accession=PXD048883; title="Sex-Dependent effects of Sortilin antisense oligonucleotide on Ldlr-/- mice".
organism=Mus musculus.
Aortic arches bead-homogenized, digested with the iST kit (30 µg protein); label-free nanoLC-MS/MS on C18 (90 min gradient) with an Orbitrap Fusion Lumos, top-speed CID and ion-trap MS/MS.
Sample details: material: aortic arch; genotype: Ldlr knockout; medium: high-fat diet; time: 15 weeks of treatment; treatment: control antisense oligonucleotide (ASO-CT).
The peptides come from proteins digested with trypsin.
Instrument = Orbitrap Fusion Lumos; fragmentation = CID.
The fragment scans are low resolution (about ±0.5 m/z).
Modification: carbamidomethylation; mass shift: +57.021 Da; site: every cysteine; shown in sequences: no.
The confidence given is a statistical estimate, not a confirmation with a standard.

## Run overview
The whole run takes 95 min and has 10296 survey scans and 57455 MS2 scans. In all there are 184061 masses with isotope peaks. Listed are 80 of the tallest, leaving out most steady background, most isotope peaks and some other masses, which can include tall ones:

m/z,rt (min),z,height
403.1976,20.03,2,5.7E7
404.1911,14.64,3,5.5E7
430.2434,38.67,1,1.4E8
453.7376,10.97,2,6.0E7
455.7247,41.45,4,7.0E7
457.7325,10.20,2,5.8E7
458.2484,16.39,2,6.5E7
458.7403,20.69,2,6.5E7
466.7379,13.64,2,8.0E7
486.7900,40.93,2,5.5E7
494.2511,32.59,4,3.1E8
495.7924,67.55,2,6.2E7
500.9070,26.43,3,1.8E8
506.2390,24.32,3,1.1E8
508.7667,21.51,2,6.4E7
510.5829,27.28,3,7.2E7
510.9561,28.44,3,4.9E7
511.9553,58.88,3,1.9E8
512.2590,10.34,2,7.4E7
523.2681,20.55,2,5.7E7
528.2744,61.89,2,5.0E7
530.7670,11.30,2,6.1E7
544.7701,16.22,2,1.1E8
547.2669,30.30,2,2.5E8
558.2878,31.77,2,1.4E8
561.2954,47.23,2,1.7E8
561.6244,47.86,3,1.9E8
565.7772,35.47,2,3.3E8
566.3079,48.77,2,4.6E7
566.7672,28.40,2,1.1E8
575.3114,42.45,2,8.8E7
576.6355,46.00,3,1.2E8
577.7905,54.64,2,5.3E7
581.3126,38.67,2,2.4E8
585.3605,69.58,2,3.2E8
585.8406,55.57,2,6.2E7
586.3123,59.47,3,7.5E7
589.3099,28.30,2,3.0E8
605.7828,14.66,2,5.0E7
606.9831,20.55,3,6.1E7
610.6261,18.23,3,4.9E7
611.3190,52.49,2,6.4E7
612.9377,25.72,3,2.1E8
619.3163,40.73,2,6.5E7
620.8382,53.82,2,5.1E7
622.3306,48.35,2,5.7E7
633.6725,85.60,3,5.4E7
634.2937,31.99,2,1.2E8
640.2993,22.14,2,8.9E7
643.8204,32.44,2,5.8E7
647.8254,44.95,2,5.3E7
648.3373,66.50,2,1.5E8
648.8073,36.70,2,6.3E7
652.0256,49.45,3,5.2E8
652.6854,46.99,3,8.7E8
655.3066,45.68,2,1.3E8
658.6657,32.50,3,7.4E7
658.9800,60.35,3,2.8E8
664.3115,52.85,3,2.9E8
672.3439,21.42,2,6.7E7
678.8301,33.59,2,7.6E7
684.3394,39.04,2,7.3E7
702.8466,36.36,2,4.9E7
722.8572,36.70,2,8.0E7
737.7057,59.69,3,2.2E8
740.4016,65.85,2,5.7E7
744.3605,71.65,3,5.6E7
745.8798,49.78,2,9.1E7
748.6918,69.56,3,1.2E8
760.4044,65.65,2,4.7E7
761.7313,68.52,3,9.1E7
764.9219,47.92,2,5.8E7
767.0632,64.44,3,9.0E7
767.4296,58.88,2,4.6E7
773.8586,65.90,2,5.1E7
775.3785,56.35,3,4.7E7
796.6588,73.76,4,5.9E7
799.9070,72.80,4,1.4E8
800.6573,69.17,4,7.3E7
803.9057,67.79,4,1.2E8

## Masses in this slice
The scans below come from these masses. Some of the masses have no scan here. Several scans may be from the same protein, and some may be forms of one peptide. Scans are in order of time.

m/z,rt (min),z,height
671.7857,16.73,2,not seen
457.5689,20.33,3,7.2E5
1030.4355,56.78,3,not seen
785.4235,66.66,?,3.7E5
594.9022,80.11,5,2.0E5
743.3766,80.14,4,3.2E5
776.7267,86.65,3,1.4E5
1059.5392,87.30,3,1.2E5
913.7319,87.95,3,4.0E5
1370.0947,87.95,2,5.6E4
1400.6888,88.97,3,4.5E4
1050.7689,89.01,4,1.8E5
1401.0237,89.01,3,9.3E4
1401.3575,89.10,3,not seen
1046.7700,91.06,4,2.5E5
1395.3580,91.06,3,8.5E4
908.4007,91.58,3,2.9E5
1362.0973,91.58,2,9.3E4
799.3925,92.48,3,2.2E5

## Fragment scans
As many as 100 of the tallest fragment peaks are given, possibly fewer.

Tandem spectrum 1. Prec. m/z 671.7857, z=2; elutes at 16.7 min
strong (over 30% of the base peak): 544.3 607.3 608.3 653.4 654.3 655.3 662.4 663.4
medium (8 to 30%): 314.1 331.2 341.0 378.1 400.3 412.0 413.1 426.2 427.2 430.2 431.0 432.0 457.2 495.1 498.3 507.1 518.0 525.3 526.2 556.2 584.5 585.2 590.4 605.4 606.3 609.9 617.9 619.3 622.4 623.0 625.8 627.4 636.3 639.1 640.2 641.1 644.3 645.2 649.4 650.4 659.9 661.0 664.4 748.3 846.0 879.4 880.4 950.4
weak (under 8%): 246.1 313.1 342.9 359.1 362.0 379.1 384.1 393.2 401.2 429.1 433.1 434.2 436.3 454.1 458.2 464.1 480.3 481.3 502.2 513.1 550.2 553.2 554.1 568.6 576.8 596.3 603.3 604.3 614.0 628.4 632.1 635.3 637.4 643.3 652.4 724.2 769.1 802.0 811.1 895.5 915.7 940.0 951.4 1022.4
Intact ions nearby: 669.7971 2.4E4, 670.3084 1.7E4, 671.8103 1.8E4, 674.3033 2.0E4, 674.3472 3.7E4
Peak assignments:
| m/z | ion |
|---|---|
| 662.4 | parent-H2O++ |
| 879.4 | y7 |
| 619.3 | y5 |
| 748.3 | y6 |
| 950.4 | y8 |
| 880.4 | y7 M+1 |
| 464.1 | b5 |
| 436.3 | a5 |
| 724.2 | b7 |
| 393.2 | b4 |
| 951.4 | y8 M+1 |
Best match: SSM(+15.99)AAMESEEVR
Reliability: 75%
Runners-up: SSMAAM(+15.99)ESEEVR, 15%
The peaks do not settle the modification site.
Protein: Calcium homeostasis modulator protein 5 (Calhm5, Q8R100)

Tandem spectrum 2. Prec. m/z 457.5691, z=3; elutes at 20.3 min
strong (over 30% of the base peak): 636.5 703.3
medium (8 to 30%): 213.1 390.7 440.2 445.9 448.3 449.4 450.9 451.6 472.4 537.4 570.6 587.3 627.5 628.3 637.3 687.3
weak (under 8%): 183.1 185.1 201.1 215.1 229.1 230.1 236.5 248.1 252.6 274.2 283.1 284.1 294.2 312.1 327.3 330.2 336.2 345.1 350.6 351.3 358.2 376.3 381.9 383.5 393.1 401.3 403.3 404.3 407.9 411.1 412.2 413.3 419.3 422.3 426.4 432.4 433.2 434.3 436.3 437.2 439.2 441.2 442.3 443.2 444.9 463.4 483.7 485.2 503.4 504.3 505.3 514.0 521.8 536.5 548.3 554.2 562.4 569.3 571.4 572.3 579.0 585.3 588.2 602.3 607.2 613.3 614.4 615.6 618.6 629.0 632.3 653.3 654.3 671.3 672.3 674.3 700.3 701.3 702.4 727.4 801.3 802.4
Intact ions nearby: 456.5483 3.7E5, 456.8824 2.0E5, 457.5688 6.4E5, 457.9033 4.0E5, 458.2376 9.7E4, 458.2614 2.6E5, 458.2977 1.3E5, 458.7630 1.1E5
Peak assignments:
| m/z | ion |
|---|---|
| 451.6 | parent-H2O+++ |
| 627.5 | b11++ |
| 801.3 | y7 |
| 229.1 | b2 |
| 802.4 | y7 M+1 |
| 215.1 | y2 |
| 358.2 | b3 |
Best match: DLEIVLCSEPPV
Reliability: 90%
Protein: Calretinin (Calb2, Q08331)

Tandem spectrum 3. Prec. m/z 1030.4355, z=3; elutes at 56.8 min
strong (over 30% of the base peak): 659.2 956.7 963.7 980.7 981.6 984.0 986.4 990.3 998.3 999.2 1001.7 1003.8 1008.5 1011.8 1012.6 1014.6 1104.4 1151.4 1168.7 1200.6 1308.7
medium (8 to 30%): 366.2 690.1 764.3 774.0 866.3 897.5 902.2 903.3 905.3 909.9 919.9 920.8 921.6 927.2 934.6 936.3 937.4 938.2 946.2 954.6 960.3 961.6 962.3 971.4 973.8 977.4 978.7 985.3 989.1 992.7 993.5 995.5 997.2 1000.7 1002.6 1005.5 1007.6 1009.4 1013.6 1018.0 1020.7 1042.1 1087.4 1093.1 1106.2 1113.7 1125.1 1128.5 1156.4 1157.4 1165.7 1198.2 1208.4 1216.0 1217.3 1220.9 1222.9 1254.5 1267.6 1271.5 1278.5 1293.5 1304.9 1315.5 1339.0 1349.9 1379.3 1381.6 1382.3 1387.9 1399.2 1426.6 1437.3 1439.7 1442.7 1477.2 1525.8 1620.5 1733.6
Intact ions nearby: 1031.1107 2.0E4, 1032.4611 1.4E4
Peak assignments:
| m/z | ion |
|---|---|
| 1151.4 | y19++ |
| 1200.6 | y20++ |
| 1104.4 | y9 |
| 659.2 | y5 |
| 1216.0 | b21++ |
| 1005.5 | b9 |
| 1093.1 | b19++ |
| 905.3 | y7 |
| 866.3 | y14++ |
| 1381.6 | y23++ |
| 1379.3 | b23++ |
| 1733.6 | b15 |
| 954.6 | y24+++ |
| 1620.5 | b14 |
Best match: (+42.01)-VSVM(+15.99)NTVDTSHEDM(+15.99)IHDAQMDYYGTR
Reliability: 90%
Runners-up: (+42.01)-VSVM(+15.99)NTVDTSHEDMIHDAQM(+15.99)DYYGTR, 10%
The peaks do not settle the modification site.
Protein: Protein SEC13 homolog (Sec13, Q9D1M0)

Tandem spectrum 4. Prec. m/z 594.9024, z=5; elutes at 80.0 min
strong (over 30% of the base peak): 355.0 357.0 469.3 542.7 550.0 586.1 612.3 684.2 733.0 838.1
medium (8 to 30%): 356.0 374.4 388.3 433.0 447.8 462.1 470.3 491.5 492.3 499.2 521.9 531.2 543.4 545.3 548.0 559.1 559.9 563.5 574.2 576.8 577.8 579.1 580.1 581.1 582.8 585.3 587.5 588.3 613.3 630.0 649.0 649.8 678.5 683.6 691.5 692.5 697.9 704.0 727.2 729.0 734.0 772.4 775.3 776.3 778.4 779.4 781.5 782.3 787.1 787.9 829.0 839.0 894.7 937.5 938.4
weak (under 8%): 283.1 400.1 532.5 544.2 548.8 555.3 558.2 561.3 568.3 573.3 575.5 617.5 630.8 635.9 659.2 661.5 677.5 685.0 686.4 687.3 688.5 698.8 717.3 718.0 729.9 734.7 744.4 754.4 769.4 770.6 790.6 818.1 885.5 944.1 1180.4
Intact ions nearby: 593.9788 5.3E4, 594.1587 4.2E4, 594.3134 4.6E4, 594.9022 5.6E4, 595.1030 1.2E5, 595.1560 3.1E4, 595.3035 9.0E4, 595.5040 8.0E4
Peak assignments:
| m/z | ion |
|---|---|
| 733.0 | y20+++ |
| 469.3 | y8++ |
| 612.3 | b5 |
| 838.1 | b15++ |
| 684.2 | y19+++ |
| 542.7 | y9++ |
| 649.0 | y11++ |
| 894.7 | b16++ |
| 775.3 | b6 |
| 613.3 | b5 M+1 |
| 499.2 | b4 |
| 937.5 | y8 |
| 938.4 | y8 M+1 |
| 388.3 | b6++ |
| 944.1 | b17++ |
Best match: DHVFIYFTDHGATGILVFPNDDLHVK
Reliability: 90%
Protein: Legumain (Lgmn, O89017)

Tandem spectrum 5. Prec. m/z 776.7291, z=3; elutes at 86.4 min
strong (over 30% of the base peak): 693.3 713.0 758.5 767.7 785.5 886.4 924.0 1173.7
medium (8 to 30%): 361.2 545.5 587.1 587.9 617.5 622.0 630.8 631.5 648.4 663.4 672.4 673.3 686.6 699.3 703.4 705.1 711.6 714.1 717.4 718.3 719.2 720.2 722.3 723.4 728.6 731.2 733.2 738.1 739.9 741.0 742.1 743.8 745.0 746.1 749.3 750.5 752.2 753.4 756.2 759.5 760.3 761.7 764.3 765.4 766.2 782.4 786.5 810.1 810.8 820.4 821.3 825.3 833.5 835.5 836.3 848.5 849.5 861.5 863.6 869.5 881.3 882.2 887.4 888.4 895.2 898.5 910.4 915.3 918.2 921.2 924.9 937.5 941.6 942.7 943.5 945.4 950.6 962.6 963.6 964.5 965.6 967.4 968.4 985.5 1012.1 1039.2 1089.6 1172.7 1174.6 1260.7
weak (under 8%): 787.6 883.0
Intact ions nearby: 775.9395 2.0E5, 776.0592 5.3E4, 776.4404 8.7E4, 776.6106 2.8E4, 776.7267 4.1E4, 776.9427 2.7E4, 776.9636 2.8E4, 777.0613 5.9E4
Peak assignments: no assignments
Best match: no confident match

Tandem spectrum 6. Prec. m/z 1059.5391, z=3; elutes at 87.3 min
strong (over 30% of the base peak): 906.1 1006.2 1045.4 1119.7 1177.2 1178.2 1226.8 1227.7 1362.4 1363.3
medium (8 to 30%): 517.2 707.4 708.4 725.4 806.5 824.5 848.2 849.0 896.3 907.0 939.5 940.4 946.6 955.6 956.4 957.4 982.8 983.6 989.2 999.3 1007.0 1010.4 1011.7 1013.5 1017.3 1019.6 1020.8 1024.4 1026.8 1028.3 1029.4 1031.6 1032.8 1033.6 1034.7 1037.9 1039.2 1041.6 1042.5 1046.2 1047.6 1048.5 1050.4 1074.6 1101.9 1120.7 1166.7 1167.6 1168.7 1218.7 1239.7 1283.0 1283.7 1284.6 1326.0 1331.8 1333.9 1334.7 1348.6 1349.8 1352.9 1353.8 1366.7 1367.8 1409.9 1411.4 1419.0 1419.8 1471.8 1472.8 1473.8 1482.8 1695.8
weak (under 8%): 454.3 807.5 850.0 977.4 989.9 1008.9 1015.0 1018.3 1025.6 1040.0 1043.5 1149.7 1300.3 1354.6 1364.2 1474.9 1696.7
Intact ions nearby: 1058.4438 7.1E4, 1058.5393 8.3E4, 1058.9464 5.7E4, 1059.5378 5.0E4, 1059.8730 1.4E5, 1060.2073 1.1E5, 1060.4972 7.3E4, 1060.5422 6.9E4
Peak assignments:
| m/z | ion |
|---|---|
| 1226.8 | y23++ |
| 1177.2 | y22++ |
| 906.1 | y17++ |
| 1362.4 | y26++ |
| 1006.2 | y19++ |
| 1119.7 | y21++ |
| 1419.0 | y27++ |
| 1333.9 | y25++ |
| 955.6 | y18++ |
| 707.4 | b7-H2O |
| 806.5 | b8-H2O |
| 1166.7 | b11 |
| 725.4 | b7 |
| 824.5 | b8 |
| 1167.6 | b11 M+1 |
| 1028.3 | y9 |
| 708.4 | b7-H2O M+1 |
| 1482.8 | y28++ |
| 1366.7 | b13 |
| 939.5 | b9 |
| 1695.8 | y16 |
| 1010.4 | y9-H2O |
| 1029.4 | y9 M+1 |
| 1696.7 | y16 M+1 |
| 454.3 | b4 |
| 1149.7 | b11-NH3 |
Best match: VIQLGTLVDNLTVDPATGDILAGCHPN(+0.98)PM(+15.99)K
Reliability: 70%
Runners-up: VIQLGTLVDNLTVDPATGDILAGCHP(+15.99)N(+0.98)PMK, 5%; VIQLGTLVDNLTVDPATGDILAGCHPN(+0.98)P(+15.99)MK, 5%
The peaks do not settle the modification site.
Protein: Serum paraoxonase/lactonase 3 (Pon3, Q62087)

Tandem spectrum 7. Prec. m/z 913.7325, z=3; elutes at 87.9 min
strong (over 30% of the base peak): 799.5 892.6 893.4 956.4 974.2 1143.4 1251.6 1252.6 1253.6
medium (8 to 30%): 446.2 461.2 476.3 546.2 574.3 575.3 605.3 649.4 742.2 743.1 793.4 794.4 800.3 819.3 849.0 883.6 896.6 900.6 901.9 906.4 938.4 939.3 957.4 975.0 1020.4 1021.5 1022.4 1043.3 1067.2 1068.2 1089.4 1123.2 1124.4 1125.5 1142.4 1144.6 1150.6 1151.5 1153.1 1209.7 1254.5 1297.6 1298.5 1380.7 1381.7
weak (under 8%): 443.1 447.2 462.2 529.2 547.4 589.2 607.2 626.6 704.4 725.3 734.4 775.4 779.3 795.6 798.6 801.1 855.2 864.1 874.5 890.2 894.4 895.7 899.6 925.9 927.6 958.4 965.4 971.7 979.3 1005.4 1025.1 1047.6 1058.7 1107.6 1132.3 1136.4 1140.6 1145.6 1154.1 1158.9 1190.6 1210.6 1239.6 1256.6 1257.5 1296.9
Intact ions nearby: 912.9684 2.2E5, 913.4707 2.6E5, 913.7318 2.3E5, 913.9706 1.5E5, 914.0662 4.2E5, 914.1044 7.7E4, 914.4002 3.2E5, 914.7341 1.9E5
Peak assignments:
| m/z | ion |
|---|---|
| 892.6 | y15++ |
| 799.5 | y13++ |
| 974.2 | y16++ |
| 956.4 | b8 |
| 1067.2 | y17++ |
| 1153.1 | y19++ |
| 1142.4 | b10 |
| 957.4 | b8 M+1 |
| 1124.4 | y18++ or b10-H2O |
| 1150.6 | y10 |
| 1021.5 | y9 |
| 793.4 | b7 |
| 938.4 | b8-H2O |
| 1297.6 | y11 |
| 605.3 | y5 |
| 1022.4 | y9 M+1 |
| 1151.5 | y10 M+1 |
| 649.4 | y11++ |
| 1043.3 | b9 |
| 1209.7 | y20++ |
| 1298.5 | y11 M+1 |
| 883.6 | y15-H2O++ |
| 742.2 | y12++ |
| 906.4 | y8 |
| 849.0 | y14++ |
| 476.3 | y4 |
| 819.3 | y7 |
| 704.4 | y6 |
| 589.2 | b6-H2O |
| 775.4 | b7-H2O |
| 1256.6 | b11 |
Best match: GTYLGDWYSVNWM(+15.99)EDSDVEDLTK
Reliability: 99%
Protein: Legumain (Lgmn, O89017)

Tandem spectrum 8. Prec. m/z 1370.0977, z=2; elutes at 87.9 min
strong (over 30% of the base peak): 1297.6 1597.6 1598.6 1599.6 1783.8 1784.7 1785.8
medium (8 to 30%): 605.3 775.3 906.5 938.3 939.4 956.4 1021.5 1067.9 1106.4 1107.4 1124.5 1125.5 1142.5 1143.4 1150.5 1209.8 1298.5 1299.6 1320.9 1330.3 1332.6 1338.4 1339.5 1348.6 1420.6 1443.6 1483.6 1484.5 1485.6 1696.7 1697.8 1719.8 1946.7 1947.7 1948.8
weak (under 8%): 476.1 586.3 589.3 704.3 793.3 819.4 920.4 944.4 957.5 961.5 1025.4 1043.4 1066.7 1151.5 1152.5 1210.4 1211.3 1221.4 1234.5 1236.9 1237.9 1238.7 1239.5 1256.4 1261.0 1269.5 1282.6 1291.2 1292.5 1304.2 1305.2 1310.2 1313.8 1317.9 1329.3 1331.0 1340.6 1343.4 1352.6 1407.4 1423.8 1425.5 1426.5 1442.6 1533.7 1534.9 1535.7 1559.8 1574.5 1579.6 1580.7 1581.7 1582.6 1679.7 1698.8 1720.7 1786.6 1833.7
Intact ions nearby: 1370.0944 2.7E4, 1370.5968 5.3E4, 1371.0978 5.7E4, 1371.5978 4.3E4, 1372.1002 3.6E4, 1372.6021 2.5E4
Same neutral mass as scan 7, at another charge and at about the same time. The peaks in common include that scan's y5, y6, y7, y8, y9, y10, y11 and y20++.
Peak assignments:
| m/z | ion |
|---|---|
| 1597.6 | y13 |
| 1598.6 | y13 M+1 |
| 1783.8 | y15 |
| 1784.7 | y15 M+1 |
| 1297.6 | y11 |
| 1124.5 | b10-H2O or y18++ |
| 1946.7 | y16 |
| 1696.7 | y14 |
| 1483.6 | y12 |
| 1947.7 | y16 M+1 |
| 1484.5 | y12 M+1 |
| 938.3 | b8-H2O |
| 1697.8 | y14 M+1 |
| 1150.5 | y10 |
| 939.4 | b8-H2O M+1 |
| 1298.5 | y11 M+1 |
| 956.4 | b8 |
| 906.5 | y8 |
| 1142.5 | b10 |
| 1209.8 | y20++ |
| 605.3 | y5 |
| 1332.6 | y22-H2O++ |
| 775.3 | b7-H2O |
| 1021.5 | y9 |
| 1143.4 | b10 M+1 |
| 1256.4 | b11 |
| 793.3 | b7 |
| 476.1 | y4 |
| 704.3 | y6 |
| 1025.4 | b9-H2O |
| 1442.6 | b12 |
| 1580.7 | y13-NH3 |
| 1151.5 | y10 M+1 |
| 1425.5 | b12-NH3 |
| 1043.4 | b9 |
| 1291.2 | y21++ |
| 957.5 | b8 M+1 |
| 1238.7 | b11-H2O |
| 1581.7 | y13-NH3 M+1 |
| 1679.7 | y14-NH3 |
| 1579.6 | y13-H2O |
| 1426.5 | b12-NH3 M+1 |
| 1833.7 | b15 |
| 589.3 | b6-H2O |
| 819.4 | y7 |
Best match: GTYLGDWYSVNWM(+15.99)EDSDVEDLTK
Reliability: 99%
Protein: Legumain (Lgmn, O89017)

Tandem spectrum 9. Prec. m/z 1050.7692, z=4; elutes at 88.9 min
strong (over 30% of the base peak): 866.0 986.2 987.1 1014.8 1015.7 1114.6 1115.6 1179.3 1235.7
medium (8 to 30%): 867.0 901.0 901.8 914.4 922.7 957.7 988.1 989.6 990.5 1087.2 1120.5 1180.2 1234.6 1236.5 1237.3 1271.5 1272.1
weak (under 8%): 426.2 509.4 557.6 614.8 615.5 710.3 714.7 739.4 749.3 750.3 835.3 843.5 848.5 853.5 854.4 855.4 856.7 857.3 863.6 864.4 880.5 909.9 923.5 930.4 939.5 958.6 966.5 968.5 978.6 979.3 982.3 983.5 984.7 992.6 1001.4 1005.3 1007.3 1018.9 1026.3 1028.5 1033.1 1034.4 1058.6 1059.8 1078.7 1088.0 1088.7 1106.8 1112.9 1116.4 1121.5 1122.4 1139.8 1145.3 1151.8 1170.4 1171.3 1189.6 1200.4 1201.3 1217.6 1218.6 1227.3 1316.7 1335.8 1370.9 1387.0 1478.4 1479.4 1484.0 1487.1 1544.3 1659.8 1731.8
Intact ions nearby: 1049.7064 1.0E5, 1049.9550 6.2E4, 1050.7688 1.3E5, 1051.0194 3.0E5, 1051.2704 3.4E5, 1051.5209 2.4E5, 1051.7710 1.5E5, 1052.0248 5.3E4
Peak assignments:
| m/z | ion |
|---|---|
| 1014.8 | y19++ |
| 1235.7 | y23++ |
| 866.0 | b15++ |
| 1114.6 | y10 |
| 987.1 | b17++ |
| 986.2 | y18++ |
| 1179.3 | y22++ |
| 1234.6 | b10 |
| 901.0 | y16++ |
| 989.6 | y28+++ |
| 922.7 | b16++ |
| 1087.2 | b19++ |
| 957.7 | y17++ |
| 1120.5 | b9 |
| 1271.5 | y24++ |
| 914.4 | y26+++ |
| 1121.5 | b9 M+1 |
| 1217.6 | b10-NH3 |
| 1659.8 | b14 |
| 749.3 | b6 |
| 1484.0 | y28++ |
| 880.5 | y8 |
| 1218.6 | b10-NH3 M+1 |
| 992.6 | b8 |
| 1370.9 | y26++ |
| 750.3 | b6 M+1 |
| 710.3 | y6 |
Best match: IFLM(+15.99)DLNEQNPEAQALEISGGLDQESLNPHGISTFIDK
Reliability: 99%
Protein: Serum paraoxonase/lactonase 3 (Pon3, Q62087)

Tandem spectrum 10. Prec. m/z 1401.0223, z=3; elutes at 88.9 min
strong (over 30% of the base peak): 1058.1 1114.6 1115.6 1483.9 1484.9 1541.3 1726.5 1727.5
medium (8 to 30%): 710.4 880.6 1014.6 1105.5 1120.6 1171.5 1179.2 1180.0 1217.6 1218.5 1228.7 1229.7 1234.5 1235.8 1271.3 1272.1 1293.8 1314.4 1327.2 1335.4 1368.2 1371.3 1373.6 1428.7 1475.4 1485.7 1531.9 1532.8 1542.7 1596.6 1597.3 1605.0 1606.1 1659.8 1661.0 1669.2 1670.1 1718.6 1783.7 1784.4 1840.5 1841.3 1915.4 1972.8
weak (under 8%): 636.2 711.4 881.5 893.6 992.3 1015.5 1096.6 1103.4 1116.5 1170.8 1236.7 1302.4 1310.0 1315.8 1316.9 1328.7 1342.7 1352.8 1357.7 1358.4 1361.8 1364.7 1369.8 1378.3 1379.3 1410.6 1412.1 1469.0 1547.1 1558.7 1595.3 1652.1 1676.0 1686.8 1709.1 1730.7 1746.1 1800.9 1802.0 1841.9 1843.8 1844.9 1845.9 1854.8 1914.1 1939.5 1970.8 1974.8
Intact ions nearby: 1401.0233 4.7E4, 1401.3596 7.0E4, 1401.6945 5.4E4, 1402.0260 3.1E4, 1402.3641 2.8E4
Peak assignments:
| m/z | ion |
|---|---|
| 1483.9 | y28++ |
| 1114.6 | y10 |
| 1541.3 | y29++ |
| 1726.5 | y32++ |
| 1058.1 | y20++ |
| 1235.8 | y23++ |
| 1271.3 | y24++ |
| 1014.6 | y19++ |
| 1228.7 | y11 |
| 1229.7 | y11 M+1 |
| 1234.5 | b10 |
| 1179.2 | y22++ |
| 1661.0 | b30++ |
| 1335.4 | y25++ |
| 710.4 | y6 |
| 880.6 | y8 |
| 1605.0 | y30++ |
| 1428.7 | y13 |
| 1217.6 | b10-NH3 |
| 1669.2 | y31++ |
| 1218.5 | b10-NH3 M+1 |
| 1531.9 | b13 or y29-H2O++ |
| 1659.8 | b14 |
| 1120.6 | b9 |
| 881.5 | y8 M+1 |
| 1844.9 | b16 M+1 |
| 711.4 | y6 M+1 |
| 1800.9 | y16 |
| 1103.4 | b9-NH3 |
| 1802.0 | y16 M+1 |
| 1361.8 | y26-H2O++ |
| 1746.1 | b32++ |
| 1096.6 | y10-H2O |
| 1843.8 | b16 |
| 1730.7 | b15 |
Best match: IFLM(+15.99)DLNEQNPEAQALEISGGLDQESLNPHGISTFIDK isolated at M+1
Reliability: 90%
Protein: Serum paraoxonase/lactonase 3 (Pon3, Q62087)

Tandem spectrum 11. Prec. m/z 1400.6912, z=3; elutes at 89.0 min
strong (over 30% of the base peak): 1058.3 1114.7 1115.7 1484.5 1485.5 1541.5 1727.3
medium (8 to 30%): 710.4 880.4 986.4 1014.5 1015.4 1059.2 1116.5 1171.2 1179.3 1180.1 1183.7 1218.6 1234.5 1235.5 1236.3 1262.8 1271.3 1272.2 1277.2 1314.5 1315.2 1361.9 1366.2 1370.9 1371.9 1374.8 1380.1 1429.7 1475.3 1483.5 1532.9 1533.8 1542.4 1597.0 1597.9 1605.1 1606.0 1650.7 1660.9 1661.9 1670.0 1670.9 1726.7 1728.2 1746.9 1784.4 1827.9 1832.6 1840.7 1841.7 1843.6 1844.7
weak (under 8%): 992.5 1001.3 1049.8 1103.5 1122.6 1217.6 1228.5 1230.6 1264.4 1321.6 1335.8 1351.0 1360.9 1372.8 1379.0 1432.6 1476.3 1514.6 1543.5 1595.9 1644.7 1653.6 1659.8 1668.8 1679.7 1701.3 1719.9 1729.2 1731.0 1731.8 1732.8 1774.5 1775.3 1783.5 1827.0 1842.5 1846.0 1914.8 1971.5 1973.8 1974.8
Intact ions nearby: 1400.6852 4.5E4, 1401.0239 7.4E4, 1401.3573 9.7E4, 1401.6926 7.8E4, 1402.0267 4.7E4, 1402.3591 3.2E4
The same neutral mass as scan 9, at another charge and at about the same time. Shared peaks include that scan's b14, y6, y8, y19++, y22++, y23++, y24++ and y26++.
Peak assignments:
| m/z | ion |
|---|---|
| 1058.3 | y20++ |
| 1114.7 | y10 or y21++ |
| 1271.3 | y24++ |
| 1235.5 | y23++ |
| 1605.1 | y30++ |
| 1726.7 | y32++ |
| 1370.9 | y26++ |
| 1014.5 | y19++ |
| 1179.3 | y22++ |
| 1840.7 | y34++ |
| 1234.5 | b10 |
| 710.4 | y6 |
| 1827.9 | b16-NH3 M+1 |
| 880.4 | y8 |
| 1361.9 | y26-H2O++ |
| 1731.0 | b15 |
| 1827.0 | b16-NH3 |
| 1659.8 | b14 |
| 1228.5 | y11 |
| 1217.6 | b10-NH3 |
| 1103.5 | b9-NH3 |
| 992.5 | b8 |
| 1668.8 | y15-NH3 |
| 1731.8 | b15 M+1 |
Best match: IFLM(+15.99)DLNEQNPEAQALEISGGLDQESLNPHGISTFIDK
Reliability: 90%
Protein: Serum paraoxonase/lactonase 3 (Pon3, Q62087)

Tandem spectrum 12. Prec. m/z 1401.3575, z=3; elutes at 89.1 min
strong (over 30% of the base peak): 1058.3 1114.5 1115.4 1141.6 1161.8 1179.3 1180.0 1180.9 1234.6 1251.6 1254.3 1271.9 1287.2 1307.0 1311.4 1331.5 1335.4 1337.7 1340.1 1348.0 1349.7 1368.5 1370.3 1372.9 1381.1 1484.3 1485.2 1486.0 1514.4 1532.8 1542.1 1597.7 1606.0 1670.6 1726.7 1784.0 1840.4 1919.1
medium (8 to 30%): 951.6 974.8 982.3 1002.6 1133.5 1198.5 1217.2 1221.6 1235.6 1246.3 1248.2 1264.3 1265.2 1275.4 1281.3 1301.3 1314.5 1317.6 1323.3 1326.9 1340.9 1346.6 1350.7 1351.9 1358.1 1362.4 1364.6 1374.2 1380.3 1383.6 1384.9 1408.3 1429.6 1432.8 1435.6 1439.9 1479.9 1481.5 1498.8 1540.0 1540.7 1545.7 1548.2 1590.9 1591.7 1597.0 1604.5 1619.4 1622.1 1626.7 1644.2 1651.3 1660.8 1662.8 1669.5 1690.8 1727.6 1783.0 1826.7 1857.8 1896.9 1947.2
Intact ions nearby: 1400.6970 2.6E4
Peak assignments:
| m/z | ion |
|---|---|
| 1114.5 | y10 or y21++ |
| 1726.7 | y32++ |
| 1331.5 | b11 |
| 1335.4 | y25++ |
| 1058.3 | y20++ |
| 1234.6 | b10 |
| 1179.3 | y22++ |
| 1669.5 | y31++ |
| 1783.0 | y33++ |
Best match: IFLM(+15.99)DLNEQNPEAQALEISGGLDQESLNPHGISTFIDK isolated at M+2
Reliability: 90%
Protein: Serum paraoxonase/lactonase 3 (Pon3, Q62087)

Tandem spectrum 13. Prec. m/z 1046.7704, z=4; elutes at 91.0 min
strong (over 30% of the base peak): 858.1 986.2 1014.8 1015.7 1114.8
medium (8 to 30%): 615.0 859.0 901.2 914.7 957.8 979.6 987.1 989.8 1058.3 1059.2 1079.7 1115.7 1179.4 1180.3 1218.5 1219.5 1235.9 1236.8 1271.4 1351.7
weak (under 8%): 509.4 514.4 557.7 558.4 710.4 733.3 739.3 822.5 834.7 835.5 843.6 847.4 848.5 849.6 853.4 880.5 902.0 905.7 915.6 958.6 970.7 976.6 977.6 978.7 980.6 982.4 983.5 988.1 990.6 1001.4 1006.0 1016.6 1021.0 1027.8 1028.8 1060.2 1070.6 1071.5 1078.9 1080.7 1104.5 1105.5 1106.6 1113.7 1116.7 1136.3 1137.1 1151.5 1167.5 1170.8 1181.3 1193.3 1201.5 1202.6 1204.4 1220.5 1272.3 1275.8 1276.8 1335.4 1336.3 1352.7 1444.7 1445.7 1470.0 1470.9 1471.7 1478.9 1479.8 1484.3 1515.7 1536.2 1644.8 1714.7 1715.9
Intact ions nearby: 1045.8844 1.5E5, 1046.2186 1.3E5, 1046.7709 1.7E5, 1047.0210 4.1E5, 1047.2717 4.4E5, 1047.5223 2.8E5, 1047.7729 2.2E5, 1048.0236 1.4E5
Against scan 9, the neutral mass is about 16.00 Da lighter. Recurring here: scan 9's y16++, y17++, y18++, y19++, y22++, y23++, y24++ and y28+++. Shifted by that mass, divided by the ion's charge: scan 9's b6 to 733.3, b8 to 976.6, b9 to 1104.5, b10 to 1218.5, b15++ to 858.1.
Peak assignments:
| m/z | ion |
|---|---|
| 1014.8 | y19++ |
| 1114.8 | y21++ or y10 |
| 858.1 | b15++ |
| 986.2 | y18++ |
| 1179.4 | y22++ |
| 1235.9 | y23++ |
| 1058.3 | y20++ |
| 901.2 | y16++ |
| 1218.5 | b10 |
| 957.8 | y17++ |
| 1219.5 | b10 M+1 |
| 615.0 | y11++ |
| 989.8 | y28+++ |
| 1271.4 | y24++ |
| 1104.5 | b9 |
| 976.6 | b8 |
| 847.4 | b7 |
| 733.3 | b6 |
| 1515.7 | b13 |
| 880.5 | y8 |
| 1444.7 | b12 |
| 1335.4 | y25++ |
| 1714.7 | b15 |
| 977.6 | b8 M+1 |
| 1715.9 | b15 M+1 |
| 710.4 | y6 |
| 1445.7 | b12 M+1 |
Best match: IFLMDLNEQNPEAQALEISGGLDQESLNPHGISTFIDK
Reliability: 99%
Protein: Serum paraoxonase/lactonase 3 (Pon3, Q62087)

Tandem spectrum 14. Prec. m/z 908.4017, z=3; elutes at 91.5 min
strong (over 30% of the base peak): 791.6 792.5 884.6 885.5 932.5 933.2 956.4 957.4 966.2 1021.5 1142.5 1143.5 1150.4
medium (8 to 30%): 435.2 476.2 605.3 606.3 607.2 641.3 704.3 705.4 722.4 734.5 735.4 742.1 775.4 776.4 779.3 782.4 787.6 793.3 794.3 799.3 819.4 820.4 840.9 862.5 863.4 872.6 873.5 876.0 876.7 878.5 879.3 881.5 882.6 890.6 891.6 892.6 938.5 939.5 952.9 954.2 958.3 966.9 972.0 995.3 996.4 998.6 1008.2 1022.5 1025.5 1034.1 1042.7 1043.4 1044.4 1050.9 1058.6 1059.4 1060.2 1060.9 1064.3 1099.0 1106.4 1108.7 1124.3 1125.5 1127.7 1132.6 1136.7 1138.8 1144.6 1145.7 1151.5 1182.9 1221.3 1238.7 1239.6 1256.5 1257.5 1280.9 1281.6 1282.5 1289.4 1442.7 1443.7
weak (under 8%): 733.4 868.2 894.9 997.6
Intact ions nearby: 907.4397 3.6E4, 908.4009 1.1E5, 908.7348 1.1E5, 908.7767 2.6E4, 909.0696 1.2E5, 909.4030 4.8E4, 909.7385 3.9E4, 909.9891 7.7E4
Relative to scan 7, the neutral mass is about 15.99 Da lighter. The peaks in common include scan 7's b10, b11, y4, y5, y6, y7, y9 and y10. Shifted by that mass, divided by the ion's charge: scan 7's y11 to 1281.6, y11++ to 641.3, y12++ to 734.5, y13++ to 791.6, y14++ to 840.9.
Peak assignments:
| m/z | ion |
|---|---|
| 884.6 | y15++ |
| 791.6 | y13++ |
| 956.4 | b8 |
| 1142.5 | b10 |
| 1150.4 | y10 |
| 966.2 | y16++ |
| 1021.5 | y9 |
| 957.4 | b8 M+1 |
| 1143.5 | b10 M+1 |
| 1151.5 | y10 M+1 |
| 605.3 | y5 |
| 1022.5 | y9 M+1 |
| 476.2 | y4 |
| 819.4 | y7 |
| 1060.2 | b18++ |
| 1281.6 | y11 |
| 704.3 | y6 |
| 1256.5 | b11 |
| 1442.7 | b12 |
| 1238.7 | b21++ |
| 734.5 | y12++ |
| 641.3 | y11++ |
| 840.9 | y14++ |
| 820.4 | y7 M+1 |
| 1282.5 | y11 M+1 |
| 1443.7 | b12 M+1 |
| 1043.4 | b9 |
| 607.2 | b6 |
| 1257.5 | b11 M+1 |
| 435.2 | b4 |
| 705.4 | y6 M+1 |
| 606.3 | y5 M+1 |
| 775.4 | b7-H2O |
| 952.9 | b16++ |
| 787.6 | b13++ |
Best match: GTYLGDWYSVNWMEDSDVEDLTK
Reliability: 99%
Protein: Legumain (Lgmn, O89017)

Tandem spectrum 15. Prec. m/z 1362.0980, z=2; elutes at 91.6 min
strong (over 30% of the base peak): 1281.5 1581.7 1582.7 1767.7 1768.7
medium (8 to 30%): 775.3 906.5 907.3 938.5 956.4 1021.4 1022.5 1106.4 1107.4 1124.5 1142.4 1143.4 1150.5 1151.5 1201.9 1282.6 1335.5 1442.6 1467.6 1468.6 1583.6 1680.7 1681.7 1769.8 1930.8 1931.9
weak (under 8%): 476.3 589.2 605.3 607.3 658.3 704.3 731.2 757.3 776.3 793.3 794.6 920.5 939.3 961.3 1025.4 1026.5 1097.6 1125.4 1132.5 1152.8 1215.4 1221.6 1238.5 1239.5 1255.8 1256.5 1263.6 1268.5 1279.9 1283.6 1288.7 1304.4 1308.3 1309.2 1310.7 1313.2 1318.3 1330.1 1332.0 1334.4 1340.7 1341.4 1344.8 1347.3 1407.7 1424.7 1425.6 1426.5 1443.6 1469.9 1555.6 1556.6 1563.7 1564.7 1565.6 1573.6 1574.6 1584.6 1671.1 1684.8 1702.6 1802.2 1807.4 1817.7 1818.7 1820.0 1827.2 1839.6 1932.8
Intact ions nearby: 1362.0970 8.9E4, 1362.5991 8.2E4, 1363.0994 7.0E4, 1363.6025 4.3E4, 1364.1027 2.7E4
Same neutral mass as scan 14, at another charge and at about the same time. The peaks in common include that scan's b11, b12, y4, y5, y6, y9, y10 and y11.
Peak assignments:
| m/z | ion |
|---|---|
| 1581.7 | y13 |
| 1767.7 | y15 |
| 1582.7 | y13 M+1 |
| 1768.7 | y15 M+1 |
| 1281.5 | y11 |
| 1282.6 | y11 M+1 |
| 1930.8 | y16 |
| 1150.5 | y10 |
| 1467.6 | y12 |
| 1468.6 | y12 M+1 |
| 1680.7 | y14 |
| 1931.9 | y16 M+1 |
| 1021.4 | y9 |
| 1124.5 | b10-H2O |
| 1151.5 | y10 M+1 |
| 938.5 | b8-H2O |
| 906.5 | y8 |
| 956.4 | b8 |
| 1142.4 | b10 |
| 1442.6 | b12 |
| 1681.7 | y14 M+1 |
| 1022.5 | y9 M+1 |
| 1201.9 | y20++ |
| 1143.4 | b10 M+1 |
| 775.3 | b7-H2O |
| 1125.4 | b10-H2O M+1 |
| 605.3 | y5 |
| 1424.7 | b12-H2O |
| 1564.7 | y13-NH3 |
| 1702.6 | b14 |
| 793.3 | b7 |
| 1132.5 | y10-H2O |
| 1684.8 | b14-H2O |
| 1556.6 | b13-NH3 |
| 704.3 | y6 |
| 1443.6 | b12 M+1 |
| 1563.7 | y13-H2O |
| 1256.5 | b11 |
| 1239.5 | b11-NH3 |
| 1565.6 | y13-NH3 M+1 |
| 1025.4 | b9-H2O |
| 607.3 | b6 |
| 1573.6 | b13 |
| 589.2 | b6-H2O |
| 476.3 | y4 |
| 1555.6 | b13-H2O |
| 1238.5 | b11-H2O |
| 1817.7 | b15 |
| 1263.6 | y11-H2O |
Best match: GTYLGDWYSVNWMEDSDVEDLTK
Reliability: 99%
Protein: Legumain (Lgmn, O89017)

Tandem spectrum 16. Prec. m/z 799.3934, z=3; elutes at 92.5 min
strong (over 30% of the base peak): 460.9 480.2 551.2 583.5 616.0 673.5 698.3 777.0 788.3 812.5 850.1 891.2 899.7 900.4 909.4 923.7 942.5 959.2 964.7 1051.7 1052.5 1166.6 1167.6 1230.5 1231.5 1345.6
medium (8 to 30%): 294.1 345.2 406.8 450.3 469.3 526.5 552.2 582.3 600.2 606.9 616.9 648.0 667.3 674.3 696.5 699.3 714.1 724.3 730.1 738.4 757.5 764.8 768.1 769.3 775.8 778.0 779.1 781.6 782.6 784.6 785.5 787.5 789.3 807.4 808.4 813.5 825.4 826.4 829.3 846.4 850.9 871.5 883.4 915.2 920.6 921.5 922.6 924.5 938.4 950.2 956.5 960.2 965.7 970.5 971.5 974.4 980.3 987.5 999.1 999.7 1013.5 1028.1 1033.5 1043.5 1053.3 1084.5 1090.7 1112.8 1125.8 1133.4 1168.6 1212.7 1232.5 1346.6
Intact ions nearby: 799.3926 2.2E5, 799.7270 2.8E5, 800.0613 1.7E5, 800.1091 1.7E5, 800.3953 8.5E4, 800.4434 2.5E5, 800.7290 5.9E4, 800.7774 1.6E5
Peak assignments:
| m/z | ion |
|---|---|
| 616.0 | y10++ |
| 959.2 | b18++ |
| 1230.5 | y10 |
| 1166.6 | b11 |
| 923.7 | b17++ |
| 850.1 | b16++ |
| 1231.5 | y10 M+1 |
| 480.2 | y3 |
| 673.5 | y11++ |
| 698.3 | y5 |
| 1052.5 | b19++ |
| 551.2 | y4 |
| 1167.6 | b11 M+1 |
| 1345.6 | y11 |
| 730.1 | y12++ |
| 1125.8 | b20++ |
| 1346.6 | y11 M+1 |
| 938.4 | b9 |
| 807.4 | b8-H2O |
| 738.4 | b7 |
| 526.5 | b10++ |
| 825.4 | b8 |
| 552.2 | y4 M+1 |
| 699.3 | y5 M+1 |
| 1033.5 | b10-H2O |
| 883.4 | y7 |
| 970.5 | y8 |
| 757.5 | b14++ |
| 667.3 | b6 |
| 714.1 | b13++ |
| 294.1 | y2 |
| 1133.4 | y9 |
Best match: DHTSLLASILDPYSNAFAWM(+15.99)K
Reliability: 99%
Protein: Macrophage mannose receptor 1 (Mrc1, Q61830)

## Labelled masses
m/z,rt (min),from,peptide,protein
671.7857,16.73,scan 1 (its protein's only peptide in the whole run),SSM(+15.99)AAMESEEVR (site uncertain),Calhm5 (rests on one peptide)
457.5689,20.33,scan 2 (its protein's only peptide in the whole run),DLEIVLCSEPPV,Calb2 (rests on one peptide)
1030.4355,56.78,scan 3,(+42.01)-VSVM(+15.99)NTVDTSHEDM(+15.99)IHDAQMDYYGTR (site uncertain),Sec13
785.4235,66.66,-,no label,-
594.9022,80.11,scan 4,DHVFIYFTDHGATGILVFPNDDLHVK,Lgmn
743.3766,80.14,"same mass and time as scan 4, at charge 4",DHVFIYFTDHGATGILVFPNDDLHVK,Lgmn
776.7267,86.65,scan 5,no label,-
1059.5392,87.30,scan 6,VIQLGTLVDNLTVDPATGDILAGCHPN(+0.98)PM(+15.99)K (site uncertain),Pon3
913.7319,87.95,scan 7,GTYLGDWYSVNWM(+15.99)EDSDVEDLTK,Lgmn
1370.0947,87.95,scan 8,GTYLGDWYSVNWM(+15.99)EDSDVEDLTK,Lgmn
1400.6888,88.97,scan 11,IFLM(+15.99)DLNEQNPEAQALEISGGLDQESLNPHGISTFIDK,Pon3
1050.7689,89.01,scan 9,IFLM(+15.99)DLNEQNPEAQALEISGGLDQESLNPHGISTFIDK,Pon3
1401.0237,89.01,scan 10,IFLM(+15.99)DLNEQNPEAQALEISGGLDQESLNPHGISTFIDK isolated at M+1,Pon3
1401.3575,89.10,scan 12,IFLM(+15.99)DLNEQNPEAQALEISGGLDQESLNPHGISTFIDK isolated at M+2,Pon3
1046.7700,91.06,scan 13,IFLMDLNEQNPEAQALEISGGLDQESLNPHGISTFIDK,Pon3
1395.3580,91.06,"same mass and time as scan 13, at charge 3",IFLMDLNEQNPEAQALEISGGLDQESLNPHGISTFIDK,Pon3
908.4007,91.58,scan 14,GTYLGDWYSVNWMEDSDVEDLTK,Lgmn
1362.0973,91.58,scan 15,GTYLGDWYSVNWMEDSDVEDLTK,Lgmn
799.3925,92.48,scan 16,DHTSLLASILDPYSNAFAWM(+15.99)K,Mrc1

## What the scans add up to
- Scans 4, 7, 8, 14 and 15: 2 peptides of Legumain (Lgmn, O89017). These scans cover residues 141-166 and 228-250 of its 435 residues.
- Scans 6, 9, 10, 11, 12 and 13: 2 peptides of Serum paraoxonase/lactonase 3 (Pon3, Q62087). These scans cover residues 85-122 and 260-289 of its 354 residues.